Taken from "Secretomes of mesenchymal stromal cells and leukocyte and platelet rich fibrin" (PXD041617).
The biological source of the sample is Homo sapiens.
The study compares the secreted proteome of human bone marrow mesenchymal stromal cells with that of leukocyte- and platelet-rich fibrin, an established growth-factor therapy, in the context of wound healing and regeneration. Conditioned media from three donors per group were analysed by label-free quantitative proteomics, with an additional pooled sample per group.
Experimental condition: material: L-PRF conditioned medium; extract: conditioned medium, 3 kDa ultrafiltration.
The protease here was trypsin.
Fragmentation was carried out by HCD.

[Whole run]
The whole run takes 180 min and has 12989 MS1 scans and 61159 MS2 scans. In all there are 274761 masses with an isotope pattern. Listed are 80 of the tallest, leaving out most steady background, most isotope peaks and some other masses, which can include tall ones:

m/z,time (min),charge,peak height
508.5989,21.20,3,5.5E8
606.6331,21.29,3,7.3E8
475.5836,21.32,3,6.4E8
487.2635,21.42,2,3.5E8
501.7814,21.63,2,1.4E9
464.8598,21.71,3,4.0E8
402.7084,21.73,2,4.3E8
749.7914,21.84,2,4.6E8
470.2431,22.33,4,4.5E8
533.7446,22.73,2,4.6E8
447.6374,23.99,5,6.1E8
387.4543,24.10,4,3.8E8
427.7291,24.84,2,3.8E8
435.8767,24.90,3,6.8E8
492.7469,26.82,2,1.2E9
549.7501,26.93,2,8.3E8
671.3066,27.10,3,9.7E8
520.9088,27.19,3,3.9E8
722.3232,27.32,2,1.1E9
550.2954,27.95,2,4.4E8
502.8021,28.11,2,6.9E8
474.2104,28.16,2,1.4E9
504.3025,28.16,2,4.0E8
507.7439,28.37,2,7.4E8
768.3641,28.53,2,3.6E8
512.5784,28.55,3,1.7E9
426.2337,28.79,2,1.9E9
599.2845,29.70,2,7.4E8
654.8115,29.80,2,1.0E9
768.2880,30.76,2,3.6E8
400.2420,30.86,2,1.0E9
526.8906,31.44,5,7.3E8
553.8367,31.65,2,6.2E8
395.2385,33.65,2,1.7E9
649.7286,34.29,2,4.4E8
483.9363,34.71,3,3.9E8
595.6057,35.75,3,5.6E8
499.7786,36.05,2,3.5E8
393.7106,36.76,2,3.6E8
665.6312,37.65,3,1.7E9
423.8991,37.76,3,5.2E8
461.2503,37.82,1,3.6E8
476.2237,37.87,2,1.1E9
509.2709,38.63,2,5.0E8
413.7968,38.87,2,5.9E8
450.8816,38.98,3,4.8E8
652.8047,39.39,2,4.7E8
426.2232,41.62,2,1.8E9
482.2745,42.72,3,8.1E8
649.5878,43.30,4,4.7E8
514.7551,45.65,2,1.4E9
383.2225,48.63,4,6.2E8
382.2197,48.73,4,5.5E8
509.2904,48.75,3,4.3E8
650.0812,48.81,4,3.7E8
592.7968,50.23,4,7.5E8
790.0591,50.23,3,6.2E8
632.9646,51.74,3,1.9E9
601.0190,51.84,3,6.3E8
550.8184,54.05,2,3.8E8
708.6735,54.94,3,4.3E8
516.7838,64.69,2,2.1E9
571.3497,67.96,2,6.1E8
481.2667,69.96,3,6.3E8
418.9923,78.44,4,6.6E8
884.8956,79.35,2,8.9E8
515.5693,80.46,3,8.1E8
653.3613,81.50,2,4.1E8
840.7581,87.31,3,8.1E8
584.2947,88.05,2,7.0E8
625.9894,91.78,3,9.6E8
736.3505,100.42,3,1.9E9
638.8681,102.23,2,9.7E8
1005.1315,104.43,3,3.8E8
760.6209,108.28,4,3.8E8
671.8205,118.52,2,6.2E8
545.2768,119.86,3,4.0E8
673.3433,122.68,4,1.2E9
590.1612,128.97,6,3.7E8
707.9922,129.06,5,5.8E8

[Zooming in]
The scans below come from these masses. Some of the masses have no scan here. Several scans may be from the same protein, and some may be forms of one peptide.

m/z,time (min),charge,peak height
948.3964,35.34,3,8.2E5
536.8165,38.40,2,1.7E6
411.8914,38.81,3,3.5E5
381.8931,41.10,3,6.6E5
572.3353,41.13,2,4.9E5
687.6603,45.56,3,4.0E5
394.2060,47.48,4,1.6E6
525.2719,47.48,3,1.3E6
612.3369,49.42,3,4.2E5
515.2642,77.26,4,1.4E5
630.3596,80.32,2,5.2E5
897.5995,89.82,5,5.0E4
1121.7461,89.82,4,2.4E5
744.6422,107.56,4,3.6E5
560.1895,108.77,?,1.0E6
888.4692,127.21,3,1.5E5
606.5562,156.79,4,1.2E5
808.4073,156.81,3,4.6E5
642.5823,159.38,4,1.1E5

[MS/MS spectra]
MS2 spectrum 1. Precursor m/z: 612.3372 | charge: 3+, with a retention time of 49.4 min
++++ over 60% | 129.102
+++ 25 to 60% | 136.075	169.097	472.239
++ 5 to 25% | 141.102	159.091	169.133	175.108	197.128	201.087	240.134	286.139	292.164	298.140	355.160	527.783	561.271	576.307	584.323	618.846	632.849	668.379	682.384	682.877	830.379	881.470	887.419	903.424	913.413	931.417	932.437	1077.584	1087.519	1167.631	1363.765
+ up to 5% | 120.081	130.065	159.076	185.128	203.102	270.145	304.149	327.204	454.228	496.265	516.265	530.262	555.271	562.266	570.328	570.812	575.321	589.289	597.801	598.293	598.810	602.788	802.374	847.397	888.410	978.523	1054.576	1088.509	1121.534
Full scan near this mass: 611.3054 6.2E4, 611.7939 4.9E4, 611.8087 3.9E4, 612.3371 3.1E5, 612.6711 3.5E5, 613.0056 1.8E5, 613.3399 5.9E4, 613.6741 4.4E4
Top hit: SAKPTKPAASDLPVPAEGV, probability 90%
Source protein: Caldesmon (CALD1, Q05682)
Interpreted peaks: 159.076 b2; 175.108 y2; 240.134 internal PAA; 270.145 b3-NH3; 286.139 y3-H2O; 298.140 internal PAE; 304.149 y3; 327.204 internal KPT; 355.160 internal PAEG; 454.228 y5-H2O; 472.239 y5; 527.783 b11++; 575.321 b12-H2O++; 584.323 b12++; 632.849 b13++; 682.384 b14++; 1167.631 b12; 1363.765 b14

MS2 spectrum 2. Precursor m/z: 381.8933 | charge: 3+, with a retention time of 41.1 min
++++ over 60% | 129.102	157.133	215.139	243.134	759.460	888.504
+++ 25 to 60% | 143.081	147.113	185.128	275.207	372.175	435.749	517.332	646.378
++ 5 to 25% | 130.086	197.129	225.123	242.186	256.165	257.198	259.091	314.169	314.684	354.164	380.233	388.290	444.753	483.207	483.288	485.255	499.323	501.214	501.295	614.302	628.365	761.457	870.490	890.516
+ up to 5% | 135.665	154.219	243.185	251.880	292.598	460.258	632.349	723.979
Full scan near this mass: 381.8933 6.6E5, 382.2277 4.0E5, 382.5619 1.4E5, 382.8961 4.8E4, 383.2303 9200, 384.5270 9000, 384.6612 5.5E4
Top hit: AALELEELKK, probability 99%
Source protein: Caldesmon (CALD1, Q05682)
Interpreted peaks: 129.102 y1-H2O; 130.086 y1-NH3; 143.081 b2; 147.113 y1; 157.133 internal AL-CO; 185.128 internal AL; 215.139 internal LE-CO; 225.123 internal LE-H2O; 242.186 internal LK; 243.134 internal LE; 256.165 b3; 257.198 y2-H2O; 259.091 internal EE; 275.207 y2; 314.169 internal ALE; 314.684 y5-H2O++; 354.164 internal ELE-H2O; 372.175 internal ELE; 380.233 y6++; 388.290 y3; 435.749 y7-H2O++; 444.753 y7++; 499.323 y4-H2O; 501.214 internal ELEE; 501.295 y8++; 517.332 y4; 628.365 y5-H2O; 646.378 y5; 759.460 y6; 870.490 y7-H2O; 888.504 y7

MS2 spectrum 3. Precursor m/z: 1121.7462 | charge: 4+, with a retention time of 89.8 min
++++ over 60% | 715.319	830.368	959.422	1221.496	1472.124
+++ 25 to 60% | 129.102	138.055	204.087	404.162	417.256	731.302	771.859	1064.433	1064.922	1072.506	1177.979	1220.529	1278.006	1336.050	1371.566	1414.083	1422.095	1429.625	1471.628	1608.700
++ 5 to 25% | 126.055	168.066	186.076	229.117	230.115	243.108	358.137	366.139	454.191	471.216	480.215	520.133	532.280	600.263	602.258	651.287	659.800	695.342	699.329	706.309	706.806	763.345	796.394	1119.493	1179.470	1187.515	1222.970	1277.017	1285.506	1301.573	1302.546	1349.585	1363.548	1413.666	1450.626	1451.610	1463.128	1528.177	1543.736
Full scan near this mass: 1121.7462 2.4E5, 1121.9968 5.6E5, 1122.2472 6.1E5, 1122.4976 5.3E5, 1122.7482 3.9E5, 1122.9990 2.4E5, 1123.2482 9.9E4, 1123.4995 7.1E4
Top hit: KC[Carbamidomethyl]DPTEVELDNQIVTATQSNIC[Carbamidomethyl]DEDSATETC[Carbamidomethyl]YTYDRNK, probability 99%
Source protein: Immunoglobulin J chain (JCHAIN, P01591)
Interpreted peaks: 129.102 y1-H2O; 229.117 internal EV; 230.115 internal TQ; 243.108 internal NQ; 358.137 internal DNQ; 404.162 b3; 417.256 y3; 471.216 internal LDNQ; 480.215 b8++; 520.133 internal C[Carbamidomethyl]DED; 532.280 y4; 602.258 b5; 651.287 b11++; 695.342 y5; 706.309 b12-H2O++; 706.806 b12-NH3++; 715.319 b12++; 731.302 b6; 763.345 b13-NH3++; 771.859 b13++; 796.394 y6; 830.368 b7; 959.422 b8; 1064.433 y17++; 1072.506 b9; 1119.493 y8; 1177.979 y19++; 1187.515 b10; 1220.529 y9; 1221.496 y20++; 1277.017 y21-NH3++; 1285.506 y21++; 1301.573 b11; 1336.050 y22++; 1349.585 y10; 1371.566 y23++; 1422.095 y24++; 1429.625 b12; 1450.626 y11; 1463.128 y25-NH3++; 1471.628 y25++; 1472.124 y25++ isotope; 1528.177 y26++; 1608.700 y13

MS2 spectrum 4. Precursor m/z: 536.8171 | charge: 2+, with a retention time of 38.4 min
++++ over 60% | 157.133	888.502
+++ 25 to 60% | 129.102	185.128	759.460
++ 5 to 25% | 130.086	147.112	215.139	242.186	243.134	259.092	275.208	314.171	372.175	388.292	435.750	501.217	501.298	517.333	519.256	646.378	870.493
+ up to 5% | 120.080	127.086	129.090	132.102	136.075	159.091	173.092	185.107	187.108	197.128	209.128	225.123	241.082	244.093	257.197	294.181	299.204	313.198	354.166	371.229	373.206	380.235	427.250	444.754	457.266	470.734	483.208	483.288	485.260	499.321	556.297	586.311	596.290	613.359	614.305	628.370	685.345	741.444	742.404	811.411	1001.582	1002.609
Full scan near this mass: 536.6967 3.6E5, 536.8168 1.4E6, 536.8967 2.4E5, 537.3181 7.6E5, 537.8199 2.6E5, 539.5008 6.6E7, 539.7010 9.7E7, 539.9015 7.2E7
Against scan 2, the neutral mass is about 71.04 Da lighter. Recurring here: scan 2's y3, y4, y5, y6, y6++, y7, y7++ and y8++. Moved by the same mass: that scan's b3 to 185.128 (b2 here).
Top hit: ALELEELKK, probability 99%
Source protein: Caldesmon (CALD1, Q05682)
Interpreted peaks: 129.102 y1-H2O; 130.086 y1-NH3; 147.112 y1; 157.133 a2; 185.128 b2; 215.139 internal LE-CO; 225.123 internal LE-H2O; 241.082 internal EE-H2O; 242.186 internal LK; 243.134 internal LE; 257.197 y2-H2O; 259.092 internal EE; 275.208 y2; 314.171 b3; 354.166 internal ELE-H2O; 371.229 y6-H2O++; 372.175 internal ELE; 380.235 y6++; 388.292 y3; 427.250 b4; 435.750 y7-H2O++; 444.754 y7++; 485.260 internal LELE; 499.321 y4-H2O; 501.217 internal ELEE; 501.298 y8++; 517.333 y4; 556.297 b5; 628.370 y5-H2O; 646.378 y5; 685.345 b6; 741.444 y6-H2O; 759.460 y6; 870.493 y7-H2O; 888.502 y7; 1001.582 y8

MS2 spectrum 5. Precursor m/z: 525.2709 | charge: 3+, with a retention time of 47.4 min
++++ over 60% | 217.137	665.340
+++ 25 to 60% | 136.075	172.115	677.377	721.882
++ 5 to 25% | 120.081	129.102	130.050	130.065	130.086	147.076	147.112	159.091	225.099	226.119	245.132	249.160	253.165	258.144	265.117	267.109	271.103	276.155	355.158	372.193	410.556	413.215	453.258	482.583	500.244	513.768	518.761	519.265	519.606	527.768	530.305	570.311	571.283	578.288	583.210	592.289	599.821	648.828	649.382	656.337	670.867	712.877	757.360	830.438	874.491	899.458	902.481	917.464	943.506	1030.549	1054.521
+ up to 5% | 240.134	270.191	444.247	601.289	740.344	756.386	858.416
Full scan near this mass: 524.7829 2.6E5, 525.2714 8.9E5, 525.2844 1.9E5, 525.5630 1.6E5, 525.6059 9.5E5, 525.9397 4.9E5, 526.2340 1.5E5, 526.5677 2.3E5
Top hit: MLMARLTWASHEK, probability 99%
Source protein: Protein S100-A9 (S100A9, P06702)
Interpreted peaks: 129.102 y1-H2O; 130.086 y1-NH3; 147.112 y1; 159.091 imm. W; 217.137 a2; 225.099 internal SH; 245.132 b2; 258.144 y2-H2O; 267.109 internal HE; 270.191 internal RL; 276.155 y2; 413.215 y3; 500.244 y4; 519.265 parent-H2O+++; 571.283 y5; 599.821 y10++; 656.337 y11-H2O++; 665.340 y11++; 712.877 y12-H2O++; 721.882 y12++; 757.360 y6; 858.416 y7

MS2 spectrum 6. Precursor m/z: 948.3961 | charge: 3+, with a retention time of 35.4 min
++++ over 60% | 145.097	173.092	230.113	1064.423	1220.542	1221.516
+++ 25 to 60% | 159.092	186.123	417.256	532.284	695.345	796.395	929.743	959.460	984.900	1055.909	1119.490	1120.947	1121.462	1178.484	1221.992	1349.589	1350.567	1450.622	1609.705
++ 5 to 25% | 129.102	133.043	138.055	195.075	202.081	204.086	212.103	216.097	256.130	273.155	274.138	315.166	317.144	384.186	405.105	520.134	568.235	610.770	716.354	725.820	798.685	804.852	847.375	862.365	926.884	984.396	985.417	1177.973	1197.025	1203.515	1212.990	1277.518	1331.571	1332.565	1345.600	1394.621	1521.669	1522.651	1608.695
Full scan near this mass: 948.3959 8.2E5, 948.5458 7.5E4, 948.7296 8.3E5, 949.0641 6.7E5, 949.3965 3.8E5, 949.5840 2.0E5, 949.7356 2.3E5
Relative to scan 3, this peptide measures about 1640.79 Da lighter. Shared peaks include that scan's y8, y9, y10, y11, y13, y17++, y19++ and y20++.
Top hit: TATQSNIC[Carbamidomethyl]DEDSATETC[Carbamidomethyl]YTYDRNK, probability 99%
Source protein: Immunoglobulin J chain (JCHAIN, P01591)
Interpreted peaks: 129.102 y1-H2O; 133.043 imm. C(cam); 145.097 a2; 173.092 b2; 202.081 internal SN; 212.103 internal TQ-H2O; 216.097 internal QS; 230.113 internal TQ; 256.130 b3-H2O; 274.138 b3; 315.166 internal SNI; 317.144 internal TQS; 384.186 b4-H2O; 405.105 internal C[Carbamidomethyl]DE; 417.256 y3; 520.134 internal C[Carbamidomethyl]DED; 532.284 y4; 610.770 y9++; 695.345 y5; 716.354 b7; 725.820 y11++; 796.395 y6; 804.852 y13++; 862.365 y14++; 926.884 y15++; 959.460 y7; 984.396 y16++; 984.900 y16++ isotope; 1055.909 y17-NH3++; 1064.423 y17++; 1119.490 y8; 1120.947 y18++; 1177.973 y19++; 1178.484 y19++ isotope; 1203.515 y9-NH3; 1212.990 y20-NH3++; 1220.542 y9; 1221.516 y20++; 1331.571 y10-H2O; 1332.565 y10-NH3; 1349.589 y10; 1450.622 y11; 1521.669 y12; 1608.695 y13; 1609.705 y13 isotope

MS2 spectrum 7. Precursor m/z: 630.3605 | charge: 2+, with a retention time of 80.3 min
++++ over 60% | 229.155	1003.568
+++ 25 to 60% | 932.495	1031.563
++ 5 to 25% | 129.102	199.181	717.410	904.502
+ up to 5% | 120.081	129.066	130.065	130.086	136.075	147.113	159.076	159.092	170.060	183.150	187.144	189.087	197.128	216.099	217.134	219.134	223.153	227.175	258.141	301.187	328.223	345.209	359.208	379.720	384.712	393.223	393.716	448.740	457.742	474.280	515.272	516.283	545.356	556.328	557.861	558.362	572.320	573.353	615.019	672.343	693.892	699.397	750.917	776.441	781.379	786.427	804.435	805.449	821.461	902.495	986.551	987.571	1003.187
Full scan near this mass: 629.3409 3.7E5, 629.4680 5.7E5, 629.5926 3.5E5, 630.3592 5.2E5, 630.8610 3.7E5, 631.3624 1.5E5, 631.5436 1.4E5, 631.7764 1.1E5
Top hit: GRIFVGSSQVPI, probability 99%
Source protein: Nidogen-1 (NID1, P14543)
Interpreted peaks: 120.081 imm. F; 197.128 internal VP; 216.099 internal SQ; 229.155 y2; 328.223 y3; 359.208 b7++; 393.716 b8-H2O++; 457.742 b9-H2O++; 474.280 b4; 516.283 b10++; 545.356 a5; 556.328 b5-NH3; 573.353 b5; 699.397 b7-H2O; 717.410 b7; 776.441 a8; 786.427 y8; 804.435 b8; 904.502 a9; 932.495 b9; 1003.568 a10; 1031.563 b10

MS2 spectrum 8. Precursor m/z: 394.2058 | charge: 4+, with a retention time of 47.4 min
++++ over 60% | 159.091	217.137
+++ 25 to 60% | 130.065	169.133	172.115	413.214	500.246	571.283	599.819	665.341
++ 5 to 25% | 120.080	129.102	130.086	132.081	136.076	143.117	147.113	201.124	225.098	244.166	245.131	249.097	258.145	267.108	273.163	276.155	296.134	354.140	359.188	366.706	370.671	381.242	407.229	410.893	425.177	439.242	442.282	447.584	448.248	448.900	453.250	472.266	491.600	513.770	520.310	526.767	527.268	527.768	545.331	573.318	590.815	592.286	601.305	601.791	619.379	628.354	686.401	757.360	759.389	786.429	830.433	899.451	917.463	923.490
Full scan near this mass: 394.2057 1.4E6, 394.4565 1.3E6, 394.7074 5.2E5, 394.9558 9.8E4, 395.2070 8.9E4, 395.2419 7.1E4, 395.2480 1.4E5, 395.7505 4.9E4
The same neutral mass as scan 5, in a different charge state and at about the same time. The peaks in common include that scan's y1, y2, y3, y4, y5, y6, y10++ and y11++.
Top hit: MLMARLTWASHEK, probability 99%
Source protein: Protein S100-A9 (S100A9, P06702)
Interpreted peaks: 129.102 y1-H2O; 130.086 y1-NH3; 147.113 y1; 159.091 imm. W; 217.137 a2; 225.098 internal SH; 245.131 b2; 249.097 internal HE-H2O; 258.145 y2-H2O; 267.108 internal HE; 276.155 y2; 296.134 internal ASH; 354.140 internal SHE; 359.188 internal MAR; 370.671 y6-NH3++; 413.214 y3; 425.177 internal ASHE; 500.246 y4; 571.283 y5; 590.815 y10-H2O++; 599.819 y10++; 665.341 y11++; 757.360 y6

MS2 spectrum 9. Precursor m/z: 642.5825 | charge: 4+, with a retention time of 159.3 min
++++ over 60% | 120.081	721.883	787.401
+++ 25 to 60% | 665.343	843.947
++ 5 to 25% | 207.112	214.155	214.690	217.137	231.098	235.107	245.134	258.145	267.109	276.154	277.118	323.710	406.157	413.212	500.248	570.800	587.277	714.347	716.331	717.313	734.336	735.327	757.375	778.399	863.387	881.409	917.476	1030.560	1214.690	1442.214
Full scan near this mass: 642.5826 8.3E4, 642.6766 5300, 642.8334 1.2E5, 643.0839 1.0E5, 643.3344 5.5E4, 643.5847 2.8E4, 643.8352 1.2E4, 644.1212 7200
Against scan 8, the neutral mass is about 993.51 Da heavier. Shared peaks include that scan's y2, y3, y4, y6 and y11++.
Top hit: QLSFEEFIMLMARLTWASHEK, probability 90%
Source protein: Protein S100-A9 (S100A9, P06702)
Interpreted peaks: 120.081 imm. F; 207.112 y3++; 214.155 a2; 217.137 internal IM-CO; 235.107 internal SF; 245.134 internal IM; 258.145 y2-H2O; 267.109 internal HE; 276.154 y2; 277.118 internal FE; 413.212 y3; 500.248 y4; 587.277 b5-H2O; 665.343 y11++; 716.331 b6-H2O; 717.313 b6-NH3; 721.883 y12++; 734.336 b6; 757.375 y6; 778.399 y13-H2O++; 787.401 y13++; 843.947 y14++; 863.387 b7-H2O; 881.409 b7; 917.476 y15++

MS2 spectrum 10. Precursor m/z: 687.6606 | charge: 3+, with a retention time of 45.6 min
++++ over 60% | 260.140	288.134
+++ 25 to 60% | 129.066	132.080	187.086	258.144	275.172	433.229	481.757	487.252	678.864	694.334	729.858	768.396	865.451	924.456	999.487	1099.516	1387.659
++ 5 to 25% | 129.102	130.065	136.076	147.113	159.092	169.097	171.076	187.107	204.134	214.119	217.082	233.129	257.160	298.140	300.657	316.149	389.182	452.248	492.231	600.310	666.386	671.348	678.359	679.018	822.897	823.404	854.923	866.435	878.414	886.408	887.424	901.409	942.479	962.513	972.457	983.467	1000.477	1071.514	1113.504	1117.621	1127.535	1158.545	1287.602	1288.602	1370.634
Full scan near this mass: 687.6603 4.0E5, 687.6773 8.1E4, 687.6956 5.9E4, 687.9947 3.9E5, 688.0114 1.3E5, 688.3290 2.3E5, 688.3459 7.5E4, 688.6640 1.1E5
Top hit: TWESVAPYQGPSRDPDQK, probability 99%
Source protein: Nidogen-1 (NID1, P14543)
Interpreted peaks: 129.102 y1-H2O; 136.076 imm. Y; 147.113 y1; 159.092 imm. W; 169.097 internal AP; 187.086 y3-NH3++; 187.107 internal SV; 217.082 internal ES; 257.160 y2-H2O; 258.144 y2-NH3; 260.140 a2; 275.172 y2; 288.134 b2; 298.140 internal ESV-H2O; 316.149 internal ESV; 389.182 a3; 487.252 y4; 694.334 y12++; 729.858 y13++; 822.897 y15++; 823.404 y15++ isotope; 878.414 y16-H2O++; 887.424 y16++; 924.456 y8-H2O; 999.487 y9; 1127.535 y10; 1370.634 y12-NH3; 1387.659 y12

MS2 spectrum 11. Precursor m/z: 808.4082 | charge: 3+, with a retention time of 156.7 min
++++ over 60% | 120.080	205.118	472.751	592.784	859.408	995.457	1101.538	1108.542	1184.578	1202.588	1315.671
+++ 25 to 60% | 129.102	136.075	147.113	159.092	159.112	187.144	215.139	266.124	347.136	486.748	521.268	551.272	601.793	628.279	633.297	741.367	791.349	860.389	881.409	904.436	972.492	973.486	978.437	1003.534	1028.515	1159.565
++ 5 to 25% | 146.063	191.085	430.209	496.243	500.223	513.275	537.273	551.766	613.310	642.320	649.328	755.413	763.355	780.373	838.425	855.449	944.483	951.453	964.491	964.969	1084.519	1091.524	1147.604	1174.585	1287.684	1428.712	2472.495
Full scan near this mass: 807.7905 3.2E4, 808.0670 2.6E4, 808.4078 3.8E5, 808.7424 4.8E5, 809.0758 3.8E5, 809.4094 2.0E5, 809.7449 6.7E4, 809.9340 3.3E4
Top hit: MSQLERNIETIINTFHQYSV, probability 99%
Source protein: Protein S100-A9 (S100A9, P06702)
Interpreted peaks: 120.080 imm. F; 136.075 imm. Y; 187.144 internal TI-CO; 191.085 a2; 205.118 y2; 215.139 internal TI; 266.124 internal HQ; 347.136 b3; 430.209 b7++; 486.748 b8++; 496.243 y4; 500.223 internal NTFH; 513.275 internal LERN; 551.272 b9++; 592.784 b10-H2O++; 601.793 b10++; 633.297 y5; 649.328 b11-H2O++; 763.355 y6-NH3; 780.373 y6; 859.408 b7; 881.409 y7; 964.491 b16++; 972.492 b8; 973.486 y16-H2O++; 978.437 y8-NH3; 995.457 y8; 1028.515 b17++; 1084.519 b9-NH3; 1091.524 y9-NH3; 1101.538 b9; 1108.542 y9; 1174.585 a10; 1184.578 b10-H2O; 1202.588 b10; 1315.671 b11

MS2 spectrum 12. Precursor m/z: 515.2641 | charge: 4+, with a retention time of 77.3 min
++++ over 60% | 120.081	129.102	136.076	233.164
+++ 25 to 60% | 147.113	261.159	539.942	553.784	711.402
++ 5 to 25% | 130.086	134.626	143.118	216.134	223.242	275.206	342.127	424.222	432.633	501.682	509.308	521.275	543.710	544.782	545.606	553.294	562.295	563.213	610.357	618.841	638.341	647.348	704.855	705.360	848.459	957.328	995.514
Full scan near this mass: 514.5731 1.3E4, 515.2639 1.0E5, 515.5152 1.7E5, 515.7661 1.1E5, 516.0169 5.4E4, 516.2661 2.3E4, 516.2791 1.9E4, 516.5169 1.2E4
Top hit: FLYPEDGLQFHTTFSKK, probability 99%
Source protein: Nidogen-1 (NID1, P14543)
Interpreted peaks: 120.081 imm. F; 129.102 y1-H2O; 130.086 y1-NH3; 136.076 imm. Y; 147.113 y1; 216.134 internal SK; 233.164 a2; 261.159 b2; 275.206 y2; 342.127 internal PED; 424.222 b3; 509.308 y4; 521.275 b4; 545.606 y14+++; 553.294 y9-H2O++; 553.784 y9-NH3++; 562.295 y9++; 610.357 y5; 618.841 y10++; 638.341 y11-H2O++; 647.348 y11++; 704.855 y12++; 705.360 y12++ isotope; 711.402 y6; 848.459 y7; 995.514 y8

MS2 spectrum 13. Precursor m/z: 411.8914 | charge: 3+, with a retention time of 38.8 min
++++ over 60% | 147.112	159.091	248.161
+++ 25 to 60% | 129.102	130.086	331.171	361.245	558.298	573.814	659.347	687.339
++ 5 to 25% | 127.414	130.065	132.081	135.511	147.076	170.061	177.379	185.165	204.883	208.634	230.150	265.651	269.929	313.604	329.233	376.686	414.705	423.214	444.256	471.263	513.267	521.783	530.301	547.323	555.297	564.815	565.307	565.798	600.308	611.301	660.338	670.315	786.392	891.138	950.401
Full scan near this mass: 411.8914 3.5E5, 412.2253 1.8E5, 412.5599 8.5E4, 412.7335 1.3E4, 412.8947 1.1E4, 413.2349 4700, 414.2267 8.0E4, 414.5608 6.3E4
Top hit: SSRINEWLTK, probability 99%
Source protein: Caldesmon (CALD1, Q05682)
Interpreted peaks: 129.102 y1-H2O; 130.086 y1-NH3; 147.076 a2; 147.112 y1; 159.091 imm. W; 230.150 y2-H2O; 248.161 y2; 265.651 y4-NH3++; 331.171 b3; 361.245 y3; 444.256 b4; 471.263 internal SRIN; 521.783 y8-NH3++; 530.301 y8++; 547.323 y4; 558.298 b5; 564.815 y9-H2O++; 565.307 y9-NH3++; 573.814 y9++; 659.347 y5-NH3; 670.315 b6-NH3; 687.339 b6

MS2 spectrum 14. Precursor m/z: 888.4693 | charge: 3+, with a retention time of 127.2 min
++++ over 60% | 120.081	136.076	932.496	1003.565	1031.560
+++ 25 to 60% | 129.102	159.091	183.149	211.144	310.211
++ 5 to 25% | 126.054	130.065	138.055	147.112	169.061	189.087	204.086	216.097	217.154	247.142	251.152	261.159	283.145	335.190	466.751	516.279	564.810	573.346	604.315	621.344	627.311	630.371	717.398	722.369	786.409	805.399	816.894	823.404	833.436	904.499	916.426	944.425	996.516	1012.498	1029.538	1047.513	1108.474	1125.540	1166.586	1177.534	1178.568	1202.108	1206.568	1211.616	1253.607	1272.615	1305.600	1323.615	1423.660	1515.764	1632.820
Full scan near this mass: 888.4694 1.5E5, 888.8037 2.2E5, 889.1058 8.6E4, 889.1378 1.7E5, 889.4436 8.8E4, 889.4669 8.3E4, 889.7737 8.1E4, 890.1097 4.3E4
Compared with scan 7, the neutral mass is about 1403.68 Da heavier. Recurring here: scan 7's b5, b7, b9, b10 and b10++. Shifted by that mass: scan 7's y2 to 1632.820 (y14 here).
Top hit: GRIFVGSSQVPIVFENTDLHSYVV, probability 90%
Source protein: Nidogen-1 (NID1, P14543)
Interpreted peaks: 120.081 imm. F; 136.076 imm. Y; 183.149 internal PI-CO; 211.144 internal PI; 216.097 internal SQ; 217.154 y2; 247.142 internal FV; 251.152 internal LH; 261.159 internal IF; 310.211 internal VPI; 466.751 b9++; 516.279 b10++; 564.810 b11++; 573.346 b5; 604.315 y5; 621.344 b12++; 630.371 b6; 717.398 b7; 904.499 a9; 932.496 b9; 1003.565 a10; 1031.560 b10; 1047.513 y9; 1305.600 y11-H2O; 1323.615 y11; 1632.820 y14

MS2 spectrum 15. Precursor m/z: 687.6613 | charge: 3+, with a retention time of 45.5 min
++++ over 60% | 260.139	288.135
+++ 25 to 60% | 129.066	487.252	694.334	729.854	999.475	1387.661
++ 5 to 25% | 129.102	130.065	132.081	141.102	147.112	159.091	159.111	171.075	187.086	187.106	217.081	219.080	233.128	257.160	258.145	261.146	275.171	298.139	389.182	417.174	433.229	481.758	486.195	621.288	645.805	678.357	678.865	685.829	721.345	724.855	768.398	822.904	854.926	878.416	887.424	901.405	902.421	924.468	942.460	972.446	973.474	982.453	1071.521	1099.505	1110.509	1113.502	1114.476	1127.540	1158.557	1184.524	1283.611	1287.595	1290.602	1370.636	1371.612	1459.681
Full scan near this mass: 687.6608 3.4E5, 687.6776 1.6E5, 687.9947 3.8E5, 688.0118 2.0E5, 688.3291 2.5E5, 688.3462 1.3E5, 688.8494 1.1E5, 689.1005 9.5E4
Same precursor as scan 10 and at about the same time. The peaks in common include that scan's y4, y9, y10, y12, y12++, y13++, y15++ and y16++.
Top hit: TWESVAPYQGPSRDPDQK, probability 99%
Source protein: Nidogen-1 (NID1, P14543)
Interpreted peaks: 129.102 y1-H2O; 147.112 y1; 159.091 imm. W; 159.111 internal SV-CO; 187.086 y3-NH3++; 187.106 internal SV; 217.081 internal ES; 257.160 y2-H2O; 258.145 y2-NH3; 260.139 a2; 275.171 y2; 288.135 b2; 389.182 a3; 417.174 b3; 486.195 b4-H2O; 487.252 y4; 645.805 y11++; 685.829 y12-NH3++; 694.334 y12++; 721.345 b13-H2O++; 729.854 y13++; 822.904 y15++; 878.416 y16-H2O++; 887.424 y16++; 924.468 y8-H2O; 942.460 y8; 982.453 y9-NH3; 999.475 y9; 1110.509 y10-NH3; 1127.540 y10; 1290.602 y11; 1370.636 y12-NH3; 1387.661 y12; 1459.681 b13

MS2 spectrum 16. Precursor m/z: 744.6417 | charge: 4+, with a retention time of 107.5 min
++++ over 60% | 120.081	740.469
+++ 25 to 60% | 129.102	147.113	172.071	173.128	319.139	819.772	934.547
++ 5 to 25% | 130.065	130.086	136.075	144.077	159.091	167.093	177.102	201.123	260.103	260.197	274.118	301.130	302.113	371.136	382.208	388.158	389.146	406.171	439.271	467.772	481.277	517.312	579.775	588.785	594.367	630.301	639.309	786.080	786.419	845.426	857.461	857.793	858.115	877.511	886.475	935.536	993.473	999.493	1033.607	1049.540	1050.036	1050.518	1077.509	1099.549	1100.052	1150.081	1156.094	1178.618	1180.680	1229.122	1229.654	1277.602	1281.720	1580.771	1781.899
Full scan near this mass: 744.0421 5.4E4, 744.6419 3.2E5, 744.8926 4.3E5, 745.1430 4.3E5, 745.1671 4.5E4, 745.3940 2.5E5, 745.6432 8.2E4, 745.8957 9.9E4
Top hit: NGFSITGGEFTRQAEVTFVGHPGNLVIK, probability 90%
Source protein: Nidogen-1 (NID1, P14543)
Interpreted peaks: 120.081 imm. F; 129.102 y1-H2O; 130.086 y1-NH3; 144.077 a2; 147.113 y1; 172.071 b2; 173.128 internal SI-CO; 201.123 internal SI; 260.197 y2; 301.130 b3-H2O; 302.113 b3-NH3; 319.139 b3; 382.208 internal PGNL; 388.158 b4-H2O; 389.146 b4-NH3; 406.171 b4; 439.271 y8++; 467.772 y9++; 481.277 internal PGNLV; 517.312 y10++; 740.469 y7; 786.080 y22+++; 786.419 y22+++ isotope; 819.772 y23+++; 857.461 y24+++; 857.793 y24+++ isotope; 877.511 y8; 886.475 y25+++; 934.547 y9; 1033.607 y10; 1178.618 y22++; 1180.680 y11; 1281.720 y12

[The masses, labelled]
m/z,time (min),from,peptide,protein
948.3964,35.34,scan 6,TATQSNIC[Carbamidomethyl]DEDSATETC[Carbamidomethyl]YTYDRNK,JCHAIN
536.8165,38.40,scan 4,ALELEELKK,CALD1
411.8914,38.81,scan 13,SSRINEWLTK,CALD1
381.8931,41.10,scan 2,AALELEELKK,CALD1
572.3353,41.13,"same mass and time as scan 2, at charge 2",AALELEELKK,CALD1
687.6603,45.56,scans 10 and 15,TWESVAPYQGPSRDPDQK,NID1
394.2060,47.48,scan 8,MLMARLTWASHEK,S100A9
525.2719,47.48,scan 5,MLMARLTWASHEK,S100A9
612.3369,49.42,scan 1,SAKPTKPAASDLPVPAEGV,CALD1
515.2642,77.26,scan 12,FLYPEDGLQFHTTFSKK,NID1
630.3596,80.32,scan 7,GRIFVGSSQVPI,NID1
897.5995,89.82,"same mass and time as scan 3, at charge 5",KC[Carbamidomethyl]DPTEVELDNQIVTATQSNIC[Carbamidomethyl]DEDSATETC[Carbamidomethyl]YTYDRNK,JCHAIN
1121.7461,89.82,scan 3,KC[Carbamidomethyl]DPTEVELDNQIVTATQSNIC[Carbamidomethyl]DEDSATETC[Carbamidomethyl]YTYDRNK,JCHAIN
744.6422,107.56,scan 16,NGFSITGGEFTRQAEVTFVGHPGNLVIK,NID1
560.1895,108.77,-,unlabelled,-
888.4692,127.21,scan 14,GRIFVGSSQVPIVFENTDLHSYVV,NID1
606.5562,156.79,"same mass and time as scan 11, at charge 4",MSQLERNIETIINTFHQYSV,S100A9
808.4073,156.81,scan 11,MSQLERNIETIINTFHQYSV,S100A9
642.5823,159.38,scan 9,QLSFEEFIMLMARLTWASHEK,S100A9

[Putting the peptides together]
- Scans 1, 2, 4 and 13: 4 peptides of Caldesmon (CALD1, Q05682). These scans cover residues 561-570, 691-709 and 743-752 of its 793 residues.
- Scans 3 and 6: 2 peptides of Immunoglobulin J chain (JCHAIN, P01591). These scans cover residues 93-130 of its 159 residues.
- Scans 5, 8, 9 and 11: 3 peptides of Protein S100-A9 (S100A9, P06702). These scans cover residues 5-24 and 73-93 of its 114 residues.
- Scans 7, 10, 12, 14, 15 and 16: 5 peptides of Nidogen-1 (NID1, P14543). These scans cover residues 156-173, 194-210, 440-463 and 507-534 of its 1247 residues.